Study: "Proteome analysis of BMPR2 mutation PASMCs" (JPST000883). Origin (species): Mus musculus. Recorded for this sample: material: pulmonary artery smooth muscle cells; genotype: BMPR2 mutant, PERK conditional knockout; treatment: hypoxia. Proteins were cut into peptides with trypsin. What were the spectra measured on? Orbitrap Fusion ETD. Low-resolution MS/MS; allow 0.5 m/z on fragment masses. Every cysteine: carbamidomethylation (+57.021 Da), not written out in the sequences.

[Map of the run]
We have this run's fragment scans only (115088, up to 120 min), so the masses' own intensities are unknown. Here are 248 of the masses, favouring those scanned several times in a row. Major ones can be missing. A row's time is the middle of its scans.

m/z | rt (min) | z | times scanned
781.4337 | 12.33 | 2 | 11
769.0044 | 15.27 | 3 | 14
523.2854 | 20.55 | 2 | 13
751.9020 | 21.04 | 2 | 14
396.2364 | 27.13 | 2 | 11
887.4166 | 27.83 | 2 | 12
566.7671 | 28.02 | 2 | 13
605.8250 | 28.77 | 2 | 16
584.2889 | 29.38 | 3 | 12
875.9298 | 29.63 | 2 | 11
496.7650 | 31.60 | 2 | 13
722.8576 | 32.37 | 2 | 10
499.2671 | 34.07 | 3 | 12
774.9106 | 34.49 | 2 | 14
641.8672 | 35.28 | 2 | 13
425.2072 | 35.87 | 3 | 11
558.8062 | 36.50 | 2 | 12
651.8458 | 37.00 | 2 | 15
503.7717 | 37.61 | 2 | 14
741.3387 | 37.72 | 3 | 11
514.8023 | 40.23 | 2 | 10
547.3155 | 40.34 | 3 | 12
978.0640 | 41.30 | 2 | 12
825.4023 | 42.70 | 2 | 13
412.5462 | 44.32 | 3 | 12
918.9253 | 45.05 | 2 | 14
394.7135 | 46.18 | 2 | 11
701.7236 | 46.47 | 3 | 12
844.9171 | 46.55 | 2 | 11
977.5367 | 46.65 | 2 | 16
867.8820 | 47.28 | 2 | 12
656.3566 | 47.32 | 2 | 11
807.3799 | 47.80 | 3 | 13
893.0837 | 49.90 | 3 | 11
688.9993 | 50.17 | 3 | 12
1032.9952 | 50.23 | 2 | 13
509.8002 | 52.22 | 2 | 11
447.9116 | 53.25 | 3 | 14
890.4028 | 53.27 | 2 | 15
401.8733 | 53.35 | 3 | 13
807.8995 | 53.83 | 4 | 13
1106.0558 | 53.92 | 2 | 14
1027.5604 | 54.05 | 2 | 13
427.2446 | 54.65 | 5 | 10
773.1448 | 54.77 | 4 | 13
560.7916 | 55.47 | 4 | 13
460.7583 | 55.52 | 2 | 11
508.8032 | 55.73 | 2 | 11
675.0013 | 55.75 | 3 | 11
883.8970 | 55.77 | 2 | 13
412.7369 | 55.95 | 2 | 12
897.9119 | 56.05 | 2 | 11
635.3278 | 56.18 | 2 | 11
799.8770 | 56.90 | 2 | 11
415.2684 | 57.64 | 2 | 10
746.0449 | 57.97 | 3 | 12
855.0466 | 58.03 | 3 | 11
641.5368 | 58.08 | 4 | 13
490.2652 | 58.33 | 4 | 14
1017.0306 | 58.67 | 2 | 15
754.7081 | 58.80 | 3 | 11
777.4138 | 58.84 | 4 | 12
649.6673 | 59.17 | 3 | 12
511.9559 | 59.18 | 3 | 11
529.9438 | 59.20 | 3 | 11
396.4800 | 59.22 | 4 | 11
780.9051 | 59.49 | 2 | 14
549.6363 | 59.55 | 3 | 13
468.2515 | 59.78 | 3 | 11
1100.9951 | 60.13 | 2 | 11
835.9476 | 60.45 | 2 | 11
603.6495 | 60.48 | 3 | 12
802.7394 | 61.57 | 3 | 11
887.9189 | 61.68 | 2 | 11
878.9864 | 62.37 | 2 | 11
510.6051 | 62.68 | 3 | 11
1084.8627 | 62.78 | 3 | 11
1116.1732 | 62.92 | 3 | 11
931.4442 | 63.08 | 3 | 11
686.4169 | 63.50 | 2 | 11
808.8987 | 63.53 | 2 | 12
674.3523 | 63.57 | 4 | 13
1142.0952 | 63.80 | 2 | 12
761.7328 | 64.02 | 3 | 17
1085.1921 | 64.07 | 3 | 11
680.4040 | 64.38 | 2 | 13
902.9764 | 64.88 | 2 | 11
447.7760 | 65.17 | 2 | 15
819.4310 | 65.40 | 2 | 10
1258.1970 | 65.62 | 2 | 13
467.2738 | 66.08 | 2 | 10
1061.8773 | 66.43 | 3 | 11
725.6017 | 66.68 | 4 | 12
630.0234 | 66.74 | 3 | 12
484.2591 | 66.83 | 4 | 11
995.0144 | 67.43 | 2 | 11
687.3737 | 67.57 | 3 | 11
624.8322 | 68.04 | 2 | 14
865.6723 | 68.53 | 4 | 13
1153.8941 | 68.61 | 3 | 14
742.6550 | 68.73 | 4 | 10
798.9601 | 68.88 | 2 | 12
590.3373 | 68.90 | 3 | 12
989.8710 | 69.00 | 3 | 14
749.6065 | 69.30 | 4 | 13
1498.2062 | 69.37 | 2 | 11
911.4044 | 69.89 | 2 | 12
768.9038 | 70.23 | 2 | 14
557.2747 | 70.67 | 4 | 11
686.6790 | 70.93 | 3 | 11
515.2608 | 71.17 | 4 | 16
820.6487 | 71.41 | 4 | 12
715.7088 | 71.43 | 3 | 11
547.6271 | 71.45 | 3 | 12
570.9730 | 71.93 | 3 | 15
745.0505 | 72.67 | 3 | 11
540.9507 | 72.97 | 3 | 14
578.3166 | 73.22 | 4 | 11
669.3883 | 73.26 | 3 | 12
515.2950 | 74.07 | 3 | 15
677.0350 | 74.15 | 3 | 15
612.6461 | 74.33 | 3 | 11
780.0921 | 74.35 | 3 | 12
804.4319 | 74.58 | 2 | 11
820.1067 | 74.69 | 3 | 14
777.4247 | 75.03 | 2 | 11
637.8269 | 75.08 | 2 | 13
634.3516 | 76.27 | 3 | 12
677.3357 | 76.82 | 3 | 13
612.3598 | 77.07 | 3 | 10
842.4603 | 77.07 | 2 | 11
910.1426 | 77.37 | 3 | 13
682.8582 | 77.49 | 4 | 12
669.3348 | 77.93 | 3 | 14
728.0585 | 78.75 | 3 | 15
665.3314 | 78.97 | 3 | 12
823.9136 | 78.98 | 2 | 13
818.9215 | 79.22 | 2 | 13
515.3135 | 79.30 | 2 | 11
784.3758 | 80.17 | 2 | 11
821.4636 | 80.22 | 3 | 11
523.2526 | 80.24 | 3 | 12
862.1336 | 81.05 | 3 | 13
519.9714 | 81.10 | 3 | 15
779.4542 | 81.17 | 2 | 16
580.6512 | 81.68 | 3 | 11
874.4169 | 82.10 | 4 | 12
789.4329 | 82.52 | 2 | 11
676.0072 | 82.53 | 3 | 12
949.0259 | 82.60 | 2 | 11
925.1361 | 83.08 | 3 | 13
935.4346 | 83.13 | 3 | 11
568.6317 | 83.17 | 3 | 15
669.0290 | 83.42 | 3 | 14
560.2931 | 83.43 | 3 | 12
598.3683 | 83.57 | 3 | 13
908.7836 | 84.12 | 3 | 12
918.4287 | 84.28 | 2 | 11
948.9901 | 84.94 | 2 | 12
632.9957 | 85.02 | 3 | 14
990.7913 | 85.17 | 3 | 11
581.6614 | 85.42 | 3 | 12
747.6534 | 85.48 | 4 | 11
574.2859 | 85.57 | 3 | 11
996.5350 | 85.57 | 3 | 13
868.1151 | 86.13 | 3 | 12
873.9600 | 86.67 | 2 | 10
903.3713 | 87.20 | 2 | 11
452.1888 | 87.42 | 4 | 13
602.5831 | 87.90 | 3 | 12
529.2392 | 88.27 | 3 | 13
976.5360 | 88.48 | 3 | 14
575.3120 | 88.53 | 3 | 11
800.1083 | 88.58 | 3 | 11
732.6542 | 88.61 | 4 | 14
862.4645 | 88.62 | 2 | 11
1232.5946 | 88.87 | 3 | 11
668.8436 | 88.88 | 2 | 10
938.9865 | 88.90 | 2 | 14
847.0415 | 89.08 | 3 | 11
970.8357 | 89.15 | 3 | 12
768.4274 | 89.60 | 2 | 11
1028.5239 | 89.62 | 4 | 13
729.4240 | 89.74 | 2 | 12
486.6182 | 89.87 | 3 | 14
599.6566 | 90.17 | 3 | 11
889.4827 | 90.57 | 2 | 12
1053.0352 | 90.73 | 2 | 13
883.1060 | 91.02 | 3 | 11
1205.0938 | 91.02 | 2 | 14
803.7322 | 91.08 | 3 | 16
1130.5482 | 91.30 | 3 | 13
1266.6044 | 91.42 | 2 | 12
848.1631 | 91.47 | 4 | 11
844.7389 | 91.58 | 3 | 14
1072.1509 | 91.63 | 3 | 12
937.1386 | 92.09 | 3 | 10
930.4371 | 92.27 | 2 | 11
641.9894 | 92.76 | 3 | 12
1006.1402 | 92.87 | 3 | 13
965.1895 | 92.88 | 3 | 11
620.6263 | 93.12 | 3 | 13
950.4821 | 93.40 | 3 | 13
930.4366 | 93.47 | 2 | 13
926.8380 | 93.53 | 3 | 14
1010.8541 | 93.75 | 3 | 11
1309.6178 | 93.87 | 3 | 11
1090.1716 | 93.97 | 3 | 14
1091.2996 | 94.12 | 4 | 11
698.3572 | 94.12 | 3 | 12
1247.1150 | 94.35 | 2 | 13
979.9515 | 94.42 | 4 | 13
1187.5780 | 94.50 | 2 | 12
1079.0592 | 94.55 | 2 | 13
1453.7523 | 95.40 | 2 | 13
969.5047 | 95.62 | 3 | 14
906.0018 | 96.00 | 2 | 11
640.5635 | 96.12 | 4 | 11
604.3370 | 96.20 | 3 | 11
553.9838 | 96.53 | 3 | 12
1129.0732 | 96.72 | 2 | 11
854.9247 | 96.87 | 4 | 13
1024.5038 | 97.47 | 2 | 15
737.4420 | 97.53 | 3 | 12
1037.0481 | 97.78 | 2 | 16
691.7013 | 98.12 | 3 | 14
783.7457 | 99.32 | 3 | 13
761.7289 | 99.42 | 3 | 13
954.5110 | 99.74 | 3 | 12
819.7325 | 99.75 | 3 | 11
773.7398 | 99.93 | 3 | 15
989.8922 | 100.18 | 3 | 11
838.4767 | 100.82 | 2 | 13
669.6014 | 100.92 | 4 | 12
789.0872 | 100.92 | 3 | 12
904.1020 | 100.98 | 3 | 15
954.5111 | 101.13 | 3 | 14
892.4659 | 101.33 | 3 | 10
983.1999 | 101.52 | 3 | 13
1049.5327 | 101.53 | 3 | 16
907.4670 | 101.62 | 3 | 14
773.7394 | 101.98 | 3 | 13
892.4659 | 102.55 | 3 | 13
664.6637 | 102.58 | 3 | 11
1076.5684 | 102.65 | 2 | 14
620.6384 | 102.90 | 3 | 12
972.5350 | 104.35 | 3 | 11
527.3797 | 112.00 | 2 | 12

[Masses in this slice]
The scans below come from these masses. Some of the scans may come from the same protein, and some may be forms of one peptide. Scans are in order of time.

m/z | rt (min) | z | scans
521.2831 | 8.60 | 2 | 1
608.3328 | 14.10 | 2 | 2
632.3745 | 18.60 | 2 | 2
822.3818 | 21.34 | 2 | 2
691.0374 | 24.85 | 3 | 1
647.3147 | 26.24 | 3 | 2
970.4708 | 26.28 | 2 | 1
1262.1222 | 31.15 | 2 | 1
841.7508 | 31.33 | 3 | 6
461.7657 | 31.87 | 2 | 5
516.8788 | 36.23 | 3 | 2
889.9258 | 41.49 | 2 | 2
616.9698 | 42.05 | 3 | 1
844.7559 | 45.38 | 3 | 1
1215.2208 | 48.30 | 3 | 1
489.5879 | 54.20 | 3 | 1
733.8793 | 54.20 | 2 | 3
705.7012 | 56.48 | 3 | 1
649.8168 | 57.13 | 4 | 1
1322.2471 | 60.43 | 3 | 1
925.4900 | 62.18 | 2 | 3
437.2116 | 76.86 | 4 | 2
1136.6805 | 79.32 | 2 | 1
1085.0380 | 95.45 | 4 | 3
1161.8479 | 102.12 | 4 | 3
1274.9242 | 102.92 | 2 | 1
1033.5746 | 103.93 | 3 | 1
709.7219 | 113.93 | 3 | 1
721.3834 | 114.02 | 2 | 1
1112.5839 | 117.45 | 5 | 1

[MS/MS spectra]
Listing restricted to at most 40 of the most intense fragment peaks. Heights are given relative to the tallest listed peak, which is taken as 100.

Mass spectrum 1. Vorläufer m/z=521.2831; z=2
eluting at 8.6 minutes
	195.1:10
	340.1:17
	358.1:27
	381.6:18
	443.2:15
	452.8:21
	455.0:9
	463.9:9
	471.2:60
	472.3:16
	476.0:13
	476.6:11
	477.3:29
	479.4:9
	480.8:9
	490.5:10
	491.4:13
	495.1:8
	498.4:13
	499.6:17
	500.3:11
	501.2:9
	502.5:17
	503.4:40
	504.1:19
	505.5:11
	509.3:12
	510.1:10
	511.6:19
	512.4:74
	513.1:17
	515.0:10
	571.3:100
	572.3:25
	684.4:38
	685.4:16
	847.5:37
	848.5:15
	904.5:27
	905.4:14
Ion assignments: y5 at 571.3, y6 +I at 684.4, y7 +Y at 847.5, y8 +G at 904.5, y8(2+) at 452.8, b2 +HG at 195.1, b3 +Y at 358.1, b4 +I at 471.2, b3-H2O at 340.1, a4 at 443.2, precursor-H2O(2+) at 512.4, b4 isotope at 472.3, y5 isotope at 572.3, y6 isotope at 685.4, y7 isotope at 848.5, y8 isotope at 905.4
Call: HGYIPGKNR 99%
Protein: Coronin-1C (Coro1c, Q9WUM4)

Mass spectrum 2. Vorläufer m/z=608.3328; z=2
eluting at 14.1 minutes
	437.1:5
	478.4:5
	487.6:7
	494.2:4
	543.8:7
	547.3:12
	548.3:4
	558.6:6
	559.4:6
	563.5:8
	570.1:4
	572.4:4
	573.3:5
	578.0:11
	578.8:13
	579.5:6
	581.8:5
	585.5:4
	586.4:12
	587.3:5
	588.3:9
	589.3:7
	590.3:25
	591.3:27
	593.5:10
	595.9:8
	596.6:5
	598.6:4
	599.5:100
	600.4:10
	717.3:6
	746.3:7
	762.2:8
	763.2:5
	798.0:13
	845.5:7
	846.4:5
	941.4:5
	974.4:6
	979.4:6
Ion assignments: y5 at 588.3, y6 +E at 717.3, y7 +K at 845.5, b8 at 941.4, precursor-H2O(2+) at 599.5, y7 isotope at 846.4
Call: ELQKELAEQK 99%
Protein: AMP deaminase 3 (Ampd3, O08739)

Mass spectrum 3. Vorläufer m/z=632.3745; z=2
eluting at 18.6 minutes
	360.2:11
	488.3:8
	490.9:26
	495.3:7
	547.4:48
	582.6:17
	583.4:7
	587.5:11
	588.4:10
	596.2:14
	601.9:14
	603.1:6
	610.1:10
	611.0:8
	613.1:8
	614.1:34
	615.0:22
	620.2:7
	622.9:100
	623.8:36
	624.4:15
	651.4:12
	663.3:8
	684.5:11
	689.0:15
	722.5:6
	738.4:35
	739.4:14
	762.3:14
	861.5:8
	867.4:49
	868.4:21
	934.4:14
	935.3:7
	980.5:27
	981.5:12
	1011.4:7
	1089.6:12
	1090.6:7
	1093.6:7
Ion assignments: y3 +GKR at 360.2, y4 +K at 488.3, y5 +Y at 651.4, y6 +S at 738.4, y7 +E at 867.4, y8 +I at 980.5, y8(2+) at 490.9, y9 +I at 1093.6, y9(2+) at 547.4, b10 at 1089.6, precursor-H2O(2+) at 622.9, y6 isotope at 739.4, y7 isotope at 868.4, y8 isotope at 981.5, b10 isotope at 1090.6
Call: VAIIESYKGKR 99%
Protein: Platelet glycoprotein 4 (Cd36, Q08857)

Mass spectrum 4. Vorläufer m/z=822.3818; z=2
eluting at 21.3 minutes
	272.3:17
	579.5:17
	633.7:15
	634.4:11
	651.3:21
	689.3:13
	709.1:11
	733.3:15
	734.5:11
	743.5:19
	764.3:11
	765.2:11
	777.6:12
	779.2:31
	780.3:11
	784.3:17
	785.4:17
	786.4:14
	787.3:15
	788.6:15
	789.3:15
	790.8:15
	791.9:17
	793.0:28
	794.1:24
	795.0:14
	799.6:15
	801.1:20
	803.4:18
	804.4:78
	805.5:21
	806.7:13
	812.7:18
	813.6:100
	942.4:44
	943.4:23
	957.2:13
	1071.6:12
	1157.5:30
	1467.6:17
Ion assignments: y2 +PR at 272.3, y5 +YSE at 651.3, y6 +Q at 779.2, y7 +Y at 942.4, y9 +SK at 1157.5, y9(2+) at 579.5, precursor-H2O(2+) at 813.6, y6 isotope at 780.3, y7 isotope at 943.4
Call: ELEDSKYQYSEPR 90%
Protein: AMP deaminase 3 (Ampd3, O08739)

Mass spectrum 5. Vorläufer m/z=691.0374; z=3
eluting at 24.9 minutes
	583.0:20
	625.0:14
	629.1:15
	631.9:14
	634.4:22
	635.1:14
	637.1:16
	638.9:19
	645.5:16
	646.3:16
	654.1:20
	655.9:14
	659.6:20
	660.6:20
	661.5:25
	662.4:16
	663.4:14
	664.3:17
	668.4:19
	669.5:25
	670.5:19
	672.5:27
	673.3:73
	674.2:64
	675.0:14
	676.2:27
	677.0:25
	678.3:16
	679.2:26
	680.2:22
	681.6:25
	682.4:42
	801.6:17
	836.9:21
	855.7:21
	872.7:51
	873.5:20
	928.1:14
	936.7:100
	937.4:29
Ion assignments: y13(2+) at 801.6, y14(2+) +A at 836.9, y16(2+) +QA at 936.7, b7 at 682.4, y15(2+) or y7 at 872.7
Call: AKQAAVLMEQERQQEIAK 90%
Protein: Splicing factor 3B subunit 2 (Sf3b2, Q3UJB0)

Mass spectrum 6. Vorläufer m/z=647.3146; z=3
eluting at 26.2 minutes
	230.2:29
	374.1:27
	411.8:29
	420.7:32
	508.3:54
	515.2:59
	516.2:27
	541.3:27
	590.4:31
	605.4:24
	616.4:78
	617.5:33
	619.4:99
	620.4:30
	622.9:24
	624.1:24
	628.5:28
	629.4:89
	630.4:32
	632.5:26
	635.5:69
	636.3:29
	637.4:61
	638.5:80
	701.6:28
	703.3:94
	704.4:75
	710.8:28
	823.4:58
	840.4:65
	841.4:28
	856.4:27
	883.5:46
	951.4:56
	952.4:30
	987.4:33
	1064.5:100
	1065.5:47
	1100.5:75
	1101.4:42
Ion assignments: y5 at 515.2, y6 +T at 616.4, y7 +S at 703.3, y8 +H at 840.4, y8(2+) at 420.7, b8 at 856.4, b9 +M at 987.4, b10 +L at 1100.5, b11(2+) +H at 619.4, b14(3+) +STP at 508.3, b17(2+) +AGD at 883.5, y5 isotope at 516.2, y6 isotope at 617.5, y8 isotope at 841.4, b10 isotope at 1101.4
Call: VADRSPTEMLHSTPAGDR 90%
Protein: Transmembrane protein 41B (Tmem41b, Q8K1A5)

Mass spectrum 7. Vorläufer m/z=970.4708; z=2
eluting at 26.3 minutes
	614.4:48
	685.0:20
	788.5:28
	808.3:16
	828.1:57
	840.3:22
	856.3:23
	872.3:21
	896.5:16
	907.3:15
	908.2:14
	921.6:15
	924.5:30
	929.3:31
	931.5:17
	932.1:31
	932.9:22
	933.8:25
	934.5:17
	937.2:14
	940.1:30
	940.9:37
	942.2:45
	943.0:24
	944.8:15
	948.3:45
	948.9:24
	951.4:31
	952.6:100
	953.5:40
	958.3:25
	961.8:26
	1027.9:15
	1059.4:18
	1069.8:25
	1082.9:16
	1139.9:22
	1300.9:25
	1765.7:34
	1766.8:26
Ion assignments: y8 at 840.3, y9 +L at 953.5, y15(2+) at 828.1, b8 at 856.3, b17 at 1765.7, b17 isotope at 1766.8
Call: VADRSPTEMLHSTPAGDR 90%
Protein: Transmembrane protein 41B (Tmem41b, Q8K1A5)

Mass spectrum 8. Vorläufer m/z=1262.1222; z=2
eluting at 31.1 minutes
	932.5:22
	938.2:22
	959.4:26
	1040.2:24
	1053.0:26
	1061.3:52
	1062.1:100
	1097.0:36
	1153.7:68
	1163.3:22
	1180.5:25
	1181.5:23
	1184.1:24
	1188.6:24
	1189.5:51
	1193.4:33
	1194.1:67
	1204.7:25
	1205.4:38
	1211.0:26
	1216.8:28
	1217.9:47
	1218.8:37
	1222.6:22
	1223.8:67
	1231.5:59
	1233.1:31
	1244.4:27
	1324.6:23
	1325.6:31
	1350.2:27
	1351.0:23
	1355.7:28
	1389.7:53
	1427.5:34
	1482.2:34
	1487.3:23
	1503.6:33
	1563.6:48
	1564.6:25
Ion assignments: y8 at 959.4, y12 at 1389.7, y13 +N at 1503.6, y21(2+) at 1193.4, b11 at 1205.4, b20(2+) at 1153.7
Call: HHAAYVNNLNATEEKYHEALAK 90%
Protein: Superoxide dismutase [Mn], mitochondrial (Sod2, P09671)

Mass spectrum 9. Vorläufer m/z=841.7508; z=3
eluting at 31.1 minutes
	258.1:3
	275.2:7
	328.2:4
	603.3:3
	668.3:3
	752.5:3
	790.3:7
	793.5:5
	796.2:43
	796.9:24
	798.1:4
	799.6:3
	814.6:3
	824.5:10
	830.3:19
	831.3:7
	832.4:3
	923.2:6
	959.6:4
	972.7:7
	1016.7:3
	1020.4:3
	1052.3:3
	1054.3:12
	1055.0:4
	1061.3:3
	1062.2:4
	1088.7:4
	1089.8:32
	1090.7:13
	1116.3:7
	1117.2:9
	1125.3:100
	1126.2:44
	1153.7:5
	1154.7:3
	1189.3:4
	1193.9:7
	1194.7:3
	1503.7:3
The same neutral mass as scan 8, at another charge and at about the same time. Recurring here: scan 8's b20(2+), y8, y13 and y21(2+).
Ion assignments: y6 at 668.3, y8 +KY at 959.6, y9 +E at 1088.7, y13 at 1503.7, y13(2+) at 752.5, y16(2+) +NNL at 923.2, y17(2+) +V at 972.7, y18(2+) +Y at 1054.3, y19(2+) +A at 1089.8, y20(2+) +A at 1125.3, y21(2+) +H at 1193.9, y21(3+) at 796.2, b2 +HH at 275.2, b7 at 793.5, b9 +NL at 1020.4, b11(2+) +NA at 603.3, b20(2+) at 1153.7, b21(2+) +A at 1189.3, b3-H2O at 328.2
Call: HHAAYVNNLNATEEKYHEALAK 99%
Protein: Superoxide dismutase [Mn], mitochondrial (Sod2, P09671)

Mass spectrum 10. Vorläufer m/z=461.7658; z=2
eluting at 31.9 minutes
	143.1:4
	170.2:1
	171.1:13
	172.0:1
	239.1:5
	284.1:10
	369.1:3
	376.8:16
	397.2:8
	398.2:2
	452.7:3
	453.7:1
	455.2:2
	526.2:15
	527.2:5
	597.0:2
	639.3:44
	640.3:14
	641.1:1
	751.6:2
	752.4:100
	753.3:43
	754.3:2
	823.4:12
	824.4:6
Against scan 3, this peptide measures about 341.22 Da lighter. Shifted by that mass, divided by the ion's charge: scan 3's y8 to 639.3 (y5 here), y9 to 752.4 (y6 here), y9(2+) to 376.8 (y6(2+) here).
Ion assignments: y5 at 639.3, y6 +I at 752.4, y6(2+) at 376.8, y7 +A at 823.4, b2 +VA at 171.1, b3 +I at 284.1, a2 at 143.1, a4 at 369.1, y3 or b4 at 397.2, y4 or b5 at 526.2, precursor-H2O(2+) at 452.7, y5 isotope at 640.3, y6 isotope at 753.3, y7 isotope at 824.4
Call: VAIIESYK 99%
Protein: Platelet glycoprotein 4 (Cd36, Q08857)

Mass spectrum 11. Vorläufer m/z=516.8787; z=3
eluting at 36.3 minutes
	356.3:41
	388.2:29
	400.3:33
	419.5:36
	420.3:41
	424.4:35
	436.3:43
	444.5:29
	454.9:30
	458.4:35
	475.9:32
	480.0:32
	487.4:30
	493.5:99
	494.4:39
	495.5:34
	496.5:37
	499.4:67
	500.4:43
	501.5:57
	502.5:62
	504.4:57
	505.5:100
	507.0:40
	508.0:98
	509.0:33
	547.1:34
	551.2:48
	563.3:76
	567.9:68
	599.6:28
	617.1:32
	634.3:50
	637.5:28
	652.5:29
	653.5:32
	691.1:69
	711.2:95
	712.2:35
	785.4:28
Ion assignments: y3 +CTR at 436.3, y4 +D at 551.2, y5 +C at 711.2, y6(2+) +Q at 420.3, y7(2+) +Y at 501.5, b5 at 547.1, b7(2+) +YQ at 419.5, b10(2+) +CDC at 637.5, y5 isotope at 712.2
Call: FGLDNYQCDCTR 90%
Protein: Prostaglandin G/H synthase 1 (Ptgs1, P22437)

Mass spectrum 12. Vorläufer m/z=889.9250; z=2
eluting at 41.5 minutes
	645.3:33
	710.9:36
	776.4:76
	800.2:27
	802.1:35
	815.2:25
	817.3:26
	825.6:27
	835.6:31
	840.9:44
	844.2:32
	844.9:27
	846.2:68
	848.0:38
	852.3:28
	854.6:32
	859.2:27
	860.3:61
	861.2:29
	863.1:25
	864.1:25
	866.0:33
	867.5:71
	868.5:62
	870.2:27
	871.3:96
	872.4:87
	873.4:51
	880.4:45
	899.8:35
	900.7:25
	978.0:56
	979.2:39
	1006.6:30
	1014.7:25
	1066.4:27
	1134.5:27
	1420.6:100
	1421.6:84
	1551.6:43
Ion assignments: y5 at 645.3, y8 +EYE at 1066.4, y11 +PEQ at 1420.6, y11(2+) at 710.9, y12 +M at 1551.6, y12(2+) at 776.4, b9 at 1134.5, y11 isotope at 1421.6
Call: VKMPEQEYEFPEPR 90%
Protein: Anthrax toxin receptor 1 (Antxr1, Q9CZ52)

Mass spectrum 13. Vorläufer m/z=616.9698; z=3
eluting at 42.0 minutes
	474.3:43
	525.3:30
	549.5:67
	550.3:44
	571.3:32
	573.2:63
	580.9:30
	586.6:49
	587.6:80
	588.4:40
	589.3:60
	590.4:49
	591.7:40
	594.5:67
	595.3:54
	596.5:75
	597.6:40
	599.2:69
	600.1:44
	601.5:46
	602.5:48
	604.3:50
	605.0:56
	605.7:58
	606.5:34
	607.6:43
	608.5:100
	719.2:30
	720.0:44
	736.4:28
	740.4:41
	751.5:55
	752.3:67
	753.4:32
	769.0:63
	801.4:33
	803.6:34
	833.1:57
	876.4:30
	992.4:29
Ion assignments: y5 at 589.3, y6 +Y at 752.3, y9(2+) +EWE at 599.2, y11(2+) +LK at 719.2, y12(2+) +V at 769.0, y13(2+) +Q at 833.1, b5 at 525.3, b9(2+) at 549.5, b13(2+) at 803.6, y6 isotope at 753.4
Call: SPQVLKEWEYCGQPK 99%
Protein: Peptidyl-tRNA hydrolase 2, mitochondrial (Ptrh2, Q8R2Y8)

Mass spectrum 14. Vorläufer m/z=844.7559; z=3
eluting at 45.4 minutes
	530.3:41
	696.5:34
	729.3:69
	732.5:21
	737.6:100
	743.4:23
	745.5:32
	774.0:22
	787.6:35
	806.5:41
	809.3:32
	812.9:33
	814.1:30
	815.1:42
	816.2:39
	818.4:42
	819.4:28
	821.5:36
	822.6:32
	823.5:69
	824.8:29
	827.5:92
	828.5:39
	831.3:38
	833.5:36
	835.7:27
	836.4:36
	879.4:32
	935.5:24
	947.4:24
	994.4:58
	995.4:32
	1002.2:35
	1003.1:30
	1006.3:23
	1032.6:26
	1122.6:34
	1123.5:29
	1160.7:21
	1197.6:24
Ion assignments: none
Call: none found

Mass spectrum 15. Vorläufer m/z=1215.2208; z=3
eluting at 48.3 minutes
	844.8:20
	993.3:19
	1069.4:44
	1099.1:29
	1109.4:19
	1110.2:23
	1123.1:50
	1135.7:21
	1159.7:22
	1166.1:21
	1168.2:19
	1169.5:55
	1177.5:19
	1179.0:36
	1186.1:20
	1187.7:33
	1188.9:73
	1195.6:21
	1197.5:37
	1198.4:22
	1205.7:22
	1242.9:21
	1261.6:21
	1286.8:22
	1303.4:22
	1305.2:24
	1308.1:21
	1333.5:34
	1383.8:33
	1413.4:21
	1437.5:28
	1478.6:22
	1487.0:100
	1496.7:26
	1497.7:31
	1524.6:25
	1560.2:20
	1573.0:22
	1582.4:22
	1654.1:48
Ion assignments: y13 at 1383.8, y22(2+) at 1179.0, y29(2+) at 1560.2, y31(2+) +GM at 1654.1, b31(3+) at 1069.4
Call: SHLGMFPQNSTSEANRDTETGTEASILGESGEYK 60% or another sequence or form 40%
Protein: Peptidyl-tRNA hydrolase 2, mitochondrial (Ptrh2, Q8R2Y8), if the peptide is right

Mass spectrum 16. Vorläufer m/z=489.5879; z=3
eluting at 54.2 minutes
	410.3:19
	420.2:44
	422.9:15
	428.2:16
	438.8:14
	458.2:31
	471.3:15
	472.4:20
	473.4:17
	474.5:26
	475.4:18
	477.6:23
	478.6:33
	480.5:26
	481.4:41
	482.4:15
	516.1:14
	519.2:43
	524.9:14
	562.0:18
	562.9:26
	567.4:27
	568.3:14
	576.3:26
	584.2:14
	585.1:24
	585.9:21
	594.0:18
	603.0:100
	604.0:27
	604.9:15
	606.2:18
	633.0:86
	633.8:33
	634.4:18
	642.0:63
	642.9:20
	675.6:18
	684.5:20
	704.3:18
Ion assignments: y3 +LCK at 420.2, y4 +V at 519.2, y6 +GQ at 704.3, y10(2+) at 576.3, y11(2+) +M at 642.0
Call: ALMGLYNGQVLCK 90%
Protein: Trifunctional enzyme subunit alpha, mitochondrial (Hadha, Q8BMS1)

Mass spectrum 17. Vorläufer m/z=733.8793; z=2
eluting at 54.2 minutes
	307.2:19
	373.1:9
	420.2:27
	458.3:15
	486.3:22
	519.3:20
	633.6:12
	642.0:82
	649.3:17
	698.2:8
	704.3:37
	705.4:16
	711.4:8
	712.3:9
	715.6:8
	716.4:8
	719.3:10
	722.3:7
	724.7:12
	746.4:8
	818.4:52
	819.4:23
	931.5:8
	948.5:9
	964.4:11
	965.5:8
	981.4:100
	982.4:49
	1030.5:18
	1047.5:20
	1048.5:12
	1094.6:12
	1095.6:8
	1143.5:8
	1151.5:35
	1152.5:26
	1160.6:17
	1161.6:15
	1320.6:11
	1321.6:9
Same neutral mass as scan 16, at another charge and at about the same time. The peaks in common include scan 16's y3, y4, y6 and y11(2+).
Ion assignments: y2 +CK at 307.2, y3 +L at 420.2, y4 +V at 519.3, y6 +GQ at 704.3, y7 +N at 818.4, y8 +Y at 981.4, y9 +L at 1094.6, y10 +G at 1151.5, y11(2+) +M at 642.0, y12(2+) +L at 698.2, b4 at 373.1, b5 +L at 486.3, b6 +Y at 649.3, b9 +NGQ at 948.5, b10 +V at 1047.5, b11 +L at 1160.6, b12 +C at 1320.6, y8-NH3 at 964.4, b7-NH3 at 746.4, b9-NH3 at 931.5, b10-NH3 at 1030.5, b11-NH3 at 1143.5, a5 at 458.3, precursor-H2O(2+) at 724.7, y6 isotope at 705.4, y7 isotope at 819.4, y8-NH3 isotope at 965.5, y8 isotope at 982.4, b10 isotope at 1048.5, y9 isotope at 1095.6, y10 isotope at 1152.5, b11 isotope at 1161.6, b12 isotope at 1321.6
Call: ALMGLYNGQVLCK 99%
Protein: Trifunctional enzyme subunit alpha, mitochondrial (Hadha, Q8BMS1)

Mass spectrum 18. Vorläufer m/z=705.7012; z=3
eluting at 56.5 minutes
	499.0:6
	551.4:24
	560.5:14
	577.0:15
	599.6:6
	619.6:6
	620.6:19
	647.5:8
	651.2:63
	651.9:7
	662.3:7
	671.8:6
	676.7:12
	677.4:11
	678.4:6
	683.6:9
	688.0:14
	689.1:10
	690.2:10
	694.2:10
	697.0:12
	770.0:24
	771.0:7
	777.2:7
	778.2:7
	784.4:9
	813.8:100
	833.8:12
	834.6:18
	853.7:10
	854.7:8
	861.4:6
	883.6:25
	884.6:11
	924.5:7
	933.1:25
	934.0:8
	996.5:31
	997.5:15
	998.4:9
Ion assignments: y7 at 784.4, y9 +PD at 996.5, y9(2+) at 499.0, y10(2+) +R at 577.0, y11(2+) +S at 620.6, y13(2+) +WL at 770.0, y14(2+) +Q at 833.8, y15(2+) +V at 883.6, y16(2+) +V at 933.1, b9(2+) at 560.5, b9-H2O(2+) at 551.4, y9 isotope at 997.5
Call: SYVVQWLSRPDPDSPIQK 90%
Protein: A disintegrin and metalloproteinase with thrombospondin motifs 2 (Adamts2, Q8C9W3)

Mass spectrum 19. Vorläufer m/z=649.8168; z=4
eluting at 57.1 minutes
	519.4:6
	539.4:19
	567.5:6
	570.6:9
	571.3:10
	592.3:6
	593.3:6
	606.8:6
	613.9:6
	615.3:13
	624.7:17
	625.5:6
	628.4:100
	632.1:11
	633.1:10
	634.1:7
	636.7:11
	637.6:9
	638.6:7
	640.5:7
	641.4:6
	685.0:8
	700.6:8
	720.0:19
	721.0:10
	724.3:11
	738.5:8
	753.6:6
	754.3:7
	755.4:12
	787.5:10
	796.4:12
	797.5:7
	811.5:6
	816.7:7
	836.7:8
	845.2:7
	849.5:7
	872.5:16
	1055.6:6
Ion assignments: y6 at 724.3, y9(2+) +QNA at 519.4, y14(2+) at 720.0, y15(2+) +A at 755.4, y17(2+) +ST at 849.5, b16-H2O(2+) at 700.6, b14(2+) or a7 at 615.3
Call: TVQTAAANAASTAATSAAQNAFKGNQM 60% or another sequence or form 40%
Protein: Secretory carrier-associated membrane protein 1 (Scamp1, Q8K021), if the peptide is right

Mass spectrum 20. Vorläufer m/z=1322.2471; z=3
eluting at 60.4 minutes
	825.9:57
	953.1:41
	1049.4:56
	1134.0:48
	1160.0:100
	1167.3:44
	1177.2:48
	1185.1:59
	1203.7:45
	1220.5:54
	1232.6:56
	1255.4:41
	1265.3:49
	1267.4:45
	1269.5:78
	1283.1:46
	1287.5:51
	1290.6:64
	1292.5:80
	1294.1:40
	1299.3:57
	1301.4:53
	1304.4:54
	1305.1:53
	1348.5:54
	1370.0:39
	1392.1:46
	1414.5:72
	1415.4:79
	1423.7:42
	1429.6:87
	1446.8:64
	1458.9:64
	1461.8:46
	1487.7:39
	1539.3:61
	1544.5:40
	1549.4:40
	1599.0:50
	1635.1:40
Ion assignments: none
Call: not identified

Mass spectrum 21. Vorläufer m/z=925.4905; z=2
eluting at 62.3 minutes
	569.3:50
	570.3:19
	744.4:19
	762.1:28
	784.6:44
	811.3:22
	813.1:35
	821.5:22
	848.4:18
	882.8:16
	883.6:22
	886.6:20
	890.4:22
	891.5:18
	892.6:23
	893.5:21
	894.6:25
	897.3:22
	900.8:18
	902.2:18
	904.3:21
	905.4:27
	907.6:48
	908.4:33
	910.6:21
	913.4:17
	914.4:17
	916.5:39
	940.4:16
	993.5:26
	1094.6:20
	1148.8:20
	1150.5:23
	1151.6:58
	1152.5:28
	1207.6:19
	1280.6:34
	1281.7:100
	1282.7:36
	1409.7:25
Ion assignments: y6 at 821.5, y7 +A at 892.6, y8 +T at 993.5, y9 +T at 1094.6, y10 +G at 1151.6, y11 +E at 1280.6, y12 +E at 1409.7, y13(2+) +L at 762.1, y14(2+) +V at 811.3, b5 at 570.3, b9-H2O at 940.4, precursor-H2O(2+) at 916.5, y10 isotope at 1152.5
Call: EVVLEEGTTAFKNWVK 99%
Protein: Platelet glycoprotein 4 (Cd36, Q08857)

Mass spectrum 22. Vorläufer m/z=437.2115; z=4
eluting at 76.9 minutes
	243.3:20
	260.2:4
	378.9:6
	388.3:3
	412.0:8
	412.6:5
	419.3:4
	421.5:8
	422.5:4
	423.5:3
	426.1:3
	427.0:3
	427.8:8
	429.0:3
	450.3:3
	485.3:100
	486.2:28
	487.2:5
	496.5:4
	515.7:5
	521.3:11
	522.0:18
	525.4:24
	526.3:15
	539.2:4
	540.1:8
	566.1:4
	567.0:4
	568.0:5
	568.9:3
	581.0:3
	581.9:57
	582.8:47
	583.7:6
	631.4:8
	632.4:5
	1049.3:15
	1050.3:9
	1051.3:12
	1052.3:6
Ion assignments: y3 +QM[Oxidation]R at 450.3, y4 +A at 521.3, y11(2+) at 631.4, b2 +LE at 243.3, b4 +EI at 485.3, b8(2+) at 419.3, y9-H2O(2+) at 525.4, b4 isotope at 486.2
Call: LEEIPPASQEMAQM[Oxidation]R 80% or another sequence or form 20%
Protein: E1A-binding protein p400 (Ep400, Q8CHI8), if the peptide is right

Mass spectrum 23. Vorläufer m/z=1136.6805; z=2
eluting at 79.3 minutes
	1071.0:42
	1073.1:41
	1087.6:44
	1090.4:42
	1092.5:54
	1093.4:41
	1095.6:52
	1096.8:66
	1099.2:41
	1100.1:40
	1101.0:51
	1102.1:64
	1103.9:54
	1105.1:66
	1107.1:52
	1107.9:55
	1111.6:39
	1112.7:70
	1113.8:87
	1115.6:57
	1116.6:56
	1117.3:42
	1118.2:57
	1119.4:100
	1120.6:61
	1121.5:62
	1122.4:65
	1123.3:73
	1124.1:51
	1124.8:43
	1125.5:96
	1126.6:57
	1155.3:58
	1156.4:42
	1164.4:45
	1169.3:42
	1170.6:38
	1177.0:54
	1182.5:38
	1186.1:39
Ion assignments: none
Call: unknown

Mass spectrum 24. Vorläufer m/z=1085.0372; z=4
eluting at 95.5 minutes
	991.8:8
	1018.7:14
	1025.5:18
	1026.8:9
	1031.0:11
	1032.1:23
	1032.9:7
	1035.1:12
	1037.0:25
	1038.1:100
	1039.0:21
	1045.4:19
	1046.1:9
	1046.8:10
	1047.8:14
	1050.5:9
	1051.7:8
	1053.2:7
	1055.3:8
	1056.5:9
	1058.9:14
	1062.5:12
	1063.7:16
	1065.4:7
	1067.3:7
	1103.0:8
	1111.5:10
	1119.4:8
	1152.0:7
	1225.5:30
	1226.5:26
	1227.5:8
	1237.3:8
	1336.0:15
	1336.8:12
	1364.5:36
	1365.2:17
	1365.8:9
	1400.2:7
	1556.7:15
Ion assignments: y20(2+) at 1152.0, y24(2+) at 1336.0, y25(2+) +G at 1364.5, y29(2+) at 1556.7, y29(3+) at 1038.1, b9 at 1062.5, b10 +Y at 1225.5, b9-NH3 at 1045.4, b10 isotope at 1226.5
Call: KSDLFQDDLYPDTAGPEAALEAEEWFEGKNADPILISLK as its M+1 isotope 45% or KSDLFQDDLYPDTAGPEAALEAEEWFEGKN[Deamidated]ADPILISLK 10% or another sequence or form 45%
A deamidated peptide is hard to tell from a heavier isotope of the unmodified one.
Protein: Coronin-1C (Coro1c, Q9WUM4), if the peptide is right

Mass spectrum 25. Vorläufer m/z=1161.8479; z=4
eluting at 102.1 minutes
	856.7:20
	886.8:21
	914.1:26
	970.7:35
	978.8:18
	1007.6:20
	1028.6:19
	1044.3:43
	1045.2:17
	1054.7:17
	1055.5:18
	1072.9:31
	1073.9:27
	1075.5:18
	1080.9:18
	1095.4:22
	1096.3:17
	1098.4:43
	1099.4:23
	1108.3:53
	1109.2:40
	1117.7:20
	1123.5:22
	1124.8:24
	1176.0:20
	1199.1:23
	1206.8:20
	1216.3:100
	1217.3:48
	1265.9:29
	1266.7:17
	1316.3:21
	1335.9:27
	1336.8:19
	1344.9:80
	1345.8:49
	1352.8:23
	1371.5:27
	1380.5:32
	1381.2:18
Ion assignments: y14(2+) at 856.7, y15(2+) +D at 914.1, y16(2+) +I at 970.7, y18(2+) +QF at 1108.3, y20(2+) +DT at 1216.3, y21(2+) +V at 1265.9, y22(2+) +T at 1316.3, y23(2+) +G at 1344.9, y24(2+) +A at 1380.5, b24(2+) at 1352.8
Call: TNIPFLQNVLNNQQFLAGTVDTQFIDENPELFQLRPAQNR as its M+1 isotope 70% or TN[Deamidated]IPFLQNVLNNQQFLAGTVDTQFIDENPELFQLRPAQNR 5% or another sequence or form 25%
Protein: Pyruvate carboxylase, mitochondrial (Pc, Q05920), if the peptide is right

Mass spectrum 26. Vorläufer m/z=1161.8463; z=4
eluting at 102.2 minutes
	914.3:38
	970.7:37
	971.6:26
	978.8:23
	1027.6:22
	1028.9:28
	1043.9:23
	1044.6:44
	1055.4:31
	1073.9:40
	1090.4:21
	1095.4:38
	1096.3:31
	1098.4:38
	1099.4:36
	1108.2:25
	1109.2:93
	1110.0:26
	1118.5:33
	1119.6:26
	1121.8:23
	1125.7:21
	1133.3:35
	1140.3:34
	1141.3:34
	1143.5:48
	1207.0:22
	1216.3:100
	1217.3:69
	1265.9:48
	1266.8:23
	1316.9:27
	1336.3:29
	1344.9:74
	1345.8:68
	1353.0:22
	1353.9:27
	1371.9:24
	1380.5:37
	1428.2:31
Ion assignments: y11 at 1371.9, y18(2+) at 1108.2, y20(2+) +DT at 1216.3, y21(2+) +V at 1265.9, y23(2+) +GT at 1344.9, y24(2+) +A at 1380.5, b9 at 1027.6, b17(2+) at 978.8, b24(2+) at 1353.0
Call: TNIPFLQNVLNNQQFLAGTVDTQFIDENPELFQLRPAQNR as its M+1 isotope 20% or TNIPFLQNVLNNQQFLAGTVDTQFIDEN[Deamidated]PELFQLRPAQNR 10% or TNIPFLQNVLNNQQFLAGTVDTQFIDENPELFQLRPAQN[Deamidated]R 10% or TNIPFLQNVLNNQQFLAGTVDTQFIDENPELFQ[Deamidated]LRPAQNR 5% or another sequence or form 55%
Protein: Pyruvate carboxylase, mitochondrial (Pc, Q05920), if the peptide is right

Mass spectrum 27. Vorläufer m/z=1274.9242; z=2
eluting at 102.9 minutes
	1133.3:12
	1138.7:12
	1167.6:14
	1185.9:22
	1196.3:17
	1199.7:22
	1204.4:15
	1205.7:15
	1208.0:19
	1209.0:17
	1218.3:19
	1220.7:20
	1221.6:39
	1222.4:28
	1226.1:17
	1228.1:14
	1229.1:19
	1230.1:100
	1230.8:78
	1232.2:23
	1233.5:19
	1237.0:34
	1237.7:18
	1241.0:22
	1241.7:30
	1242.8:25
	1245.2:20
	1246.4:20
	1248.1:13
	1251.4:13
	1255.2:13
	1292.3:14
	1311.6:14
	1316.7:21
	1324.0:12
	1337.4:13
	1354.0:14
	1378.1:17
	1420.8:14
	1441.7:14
Ion assignments: none
Call: unidentified

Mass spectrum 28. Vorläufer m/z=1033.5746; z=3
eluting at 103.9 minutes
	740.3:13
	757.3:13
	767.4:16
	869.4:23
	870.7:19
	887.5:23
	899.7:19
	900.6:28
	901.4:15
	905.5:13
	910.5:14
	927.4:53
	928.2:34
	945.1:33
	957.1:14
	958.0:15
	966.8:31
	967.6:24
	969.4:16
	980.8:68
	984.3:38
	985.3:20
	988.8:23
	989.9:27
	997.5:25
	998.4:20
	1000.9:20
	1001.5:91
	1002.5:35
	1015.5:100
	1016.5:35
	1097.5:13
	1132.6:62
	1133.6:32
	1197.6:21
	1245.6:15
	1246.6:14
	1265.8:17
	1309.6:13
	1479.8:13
Ion assignments: y9 at 1001.5, y10 +M at 1132.6, y11 +L at 1245.6, b8 at 757.3, b10 +VI at 969.4, b12 +GA at 1097.5, b14 +VL at 1309.6, b16 +AV at 1479.8, b20(2+) at 927.4, b21(2+) +L at 984.3, y8-NH3 at 887.5, b8-NH3 or b16(2+) at 740.3, y9 isotope at 1002.5, y10 isotope at 1133.6, y11 isotope at 1246.6
Call: NCGLIAGAVIGAVLAVFGGILMPVGDMLIEK 90%
Protein: Platelet glycoprotein 4 (Cd36, Q08857)

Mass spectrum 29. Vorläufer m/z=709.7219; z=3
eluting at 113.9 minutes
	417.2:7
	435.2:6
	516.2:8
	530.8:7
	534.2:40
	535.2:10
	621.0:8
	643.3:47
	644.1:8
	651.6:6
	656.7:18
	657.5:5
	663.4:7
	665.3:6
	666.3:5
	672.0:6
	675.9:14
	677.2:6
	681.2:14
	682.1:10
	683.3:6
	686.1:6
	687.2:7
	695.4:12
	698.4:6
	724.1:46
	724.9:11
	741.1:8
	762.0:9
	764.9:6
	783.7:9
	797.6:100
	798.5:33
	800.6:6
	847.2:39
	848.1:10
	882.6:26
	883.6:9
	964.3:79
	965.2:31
Ion assignments: y9(2+) at 530.8, y12(2+) +SEI at 695.4, y13(2+) +G at 724.1, y15(2+) +VF at 847.2, y16(2+) +A at 882.6, y17(2+) +Y at 964.3, y17(3+) at 643.3, b4 at 435.2, b6 +VF at 681.2, b14(2+) at 741.1, b6-H2O at 663.4, b5-H2O or y4-H2O at 516.2, y4 or b5 at 534.2, y14(2+) or b15(2+) at 797.6
Call: SIYAVFGSEIDLKGIPVYR 99%
Protein: Platelet glycoprotein 4 (Cd36, Q08857)

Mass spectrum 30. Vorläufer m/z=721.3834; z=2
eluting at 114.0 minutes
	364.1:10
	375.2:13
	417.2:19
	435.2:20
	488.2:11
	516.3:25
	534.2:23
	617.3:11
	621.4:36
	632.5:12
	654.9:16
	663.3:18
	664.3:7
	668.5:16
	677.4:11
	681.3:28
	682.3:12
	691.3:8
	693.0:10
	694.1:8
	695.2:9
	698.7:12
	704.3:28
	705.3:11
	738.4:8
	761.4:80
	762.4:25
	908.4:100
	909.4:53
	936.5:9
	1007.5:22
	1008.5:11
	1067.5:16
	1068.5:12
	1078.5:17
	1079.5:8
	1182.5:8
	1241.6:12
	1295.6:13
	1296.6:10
Relative to scan 29, this peptide measures about 685.39 Da lighter. Shared peaks include scan 29's b4 and b6. Moved by the same mass, divided by the ion's charge: that scan's y17(2+) to 621.4 (y11(2+) here).
Ion assignments: y3 +DLK at 375.2, y4 +I at 488.2, y5 +E at 617.3, y6 +S at 704.3, y7 +G at 761.4, y8 +F at 908.4, y9 +V at 1007.5, y10 +A at 1078.5, y11 +Y at 1241.6, y11(2+) at 621.4, b3 +SIY at 364.1, b4 +A at 435.2, b5 +V at 534.2, b6 +F at 681.3, b7 +G at 738.4, b10 +SEI at 1067.5, b11 +D at 1182.5, b12 +L at 1295.6, b4-H2O at 417.2, b5-H2O at 516.3, b6-H2O at 663.3, b9-H2O at 936.5, b6 isotope at 682.3, y6 isotope at 705.3, y7 isotope at 762.4, y8 isotope at 909.4, y9 isotope at 1008.5, b10 isotope at 1068.5, y10 isotope at 1079.5, b12 isotope at 1296.6
Call: SIYAVFGSEIDLK 99%
Protein: Platelet glycoprotein 4 (Cd36, Q08857)

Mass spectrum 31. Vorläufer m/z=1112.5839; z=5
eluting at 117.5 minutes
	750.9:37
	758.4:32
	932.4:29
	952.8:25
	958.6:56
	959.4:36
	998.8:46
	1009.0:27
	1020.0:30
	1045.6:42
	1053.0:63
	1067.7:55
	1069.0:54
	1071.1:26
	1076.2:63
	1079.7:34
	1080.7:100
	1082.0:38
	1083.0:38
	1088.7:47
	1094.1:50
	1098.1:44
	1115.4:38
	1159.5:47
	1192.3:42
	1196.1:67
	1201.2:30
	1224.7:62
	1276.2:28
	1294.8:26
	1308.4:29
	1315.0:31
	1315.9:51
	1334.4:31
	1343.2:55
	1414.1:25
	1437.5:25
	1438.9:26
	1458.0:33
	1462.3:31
Ion assignments: none
Call: no peptide assigned

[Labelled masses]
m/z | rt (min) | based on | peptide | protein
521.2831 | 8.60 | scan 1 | HGYIPGKNR | Coro1c
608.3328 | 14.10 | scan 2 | ELQKELAEQK | Ampd3
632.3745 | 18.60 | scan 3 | VAIIESYKGKR | Cd36
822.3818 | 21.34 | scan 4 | ELEDSKYQYSEPR | Ampd3
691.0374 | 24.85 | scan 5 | AKQAAVLMEQERQQEIAK | Sf3b2
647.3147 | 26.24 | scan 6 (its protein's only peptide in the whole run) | VADRSPTEMLHSTPAGDR | Tmem41b (rests on one peptide)
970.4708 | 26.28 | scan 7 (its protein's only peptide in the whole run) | VADRSPTEMLHSTPAGDR | Tmem41b (rests on one peptide)
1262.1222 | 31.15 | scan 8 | HHAAYVNNLNATEEKYHEALAK | Sod2
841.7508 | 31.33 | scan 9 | HHAAYVNNLNATEEKYHEALAK | Sod2
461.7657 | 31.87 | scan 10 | VAIIESYK | Cd36
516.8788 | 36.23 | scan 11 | FGLDNYQCDCTR | Ptgs1
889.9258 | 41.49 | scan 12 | VKMPEQEYEFPEPR | Antxr1
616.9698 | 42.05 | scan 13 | SPQVLKEWEYCGQPK | Ptrh2
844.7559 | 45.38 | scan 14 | no label | -
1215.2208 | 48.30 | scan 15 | SHLGMFPQNSTSEANRDTETGTEASILGESGEYK (uncertain) | Ptrh2, if the peptide is right
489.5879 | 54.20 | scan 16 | ALMGLYNGQVLCK | Hadha
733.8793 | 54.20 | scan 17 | ALMGLYNGQVLCK | Hadha
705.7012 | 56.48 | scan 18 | SYVVQWLSRPDPDSPIQK | Adamts2
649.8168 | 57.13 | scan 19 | TVQTAAANAASTAATSAAQNAFKGNQM (uncertain) | Scamp1, if the peptide is right
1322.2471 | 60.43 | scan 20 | no label | -
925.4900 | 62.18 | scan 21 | EVVLEEGTTAFKNWVK | Cd36
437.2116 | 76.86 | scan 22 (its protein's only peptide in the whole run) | LEEIPPASQEMAQM[Oxidation]R (uncertain) | Ep400, if the peptide is right (rests on one peptide)
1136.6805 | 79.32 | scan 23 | no label | -
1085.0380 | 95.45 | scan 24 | KSDLFQDDLYPDTAGPEAALEAEEWFEGKNADPILISLK as its M+1 isotope (only a guess) | Coro1c, if the peptide is right
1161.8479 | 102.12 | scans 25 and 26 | TNIPFLQNVLNNQQFLAGTVDTQFIDENPELFQLRPAQNR as its M+1 isotope (uncertain) | Pc, if the peptide is right
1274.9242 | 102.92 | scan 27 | no label | -
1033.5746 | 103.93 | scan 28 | NCGLIAGAVIGAVLAVFGGILMPVGDMLIEK | Cd36
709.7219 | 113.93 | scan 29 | SIYAVFGSEIDLKGIPVYR | Cd36
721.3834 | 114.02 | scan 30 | SIYAVFGSEIDLK | Cd36
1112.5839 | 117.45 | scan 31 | no label | -

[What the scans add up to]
- Scans 2 and 4: 2 peptides of AMP deaminase 3 (Ampd3, O08739). These scans cover residues 58-67 and 426-438 of its 766 residues.
- Scans 3, 10, 21, 28, 29 and 30: 6 peptides of Platelet glycoprotein 4 (Cd36, Q08857). These scans cover residues 6-36, 41-56, 224-234 and 274-292 of its 472 residues.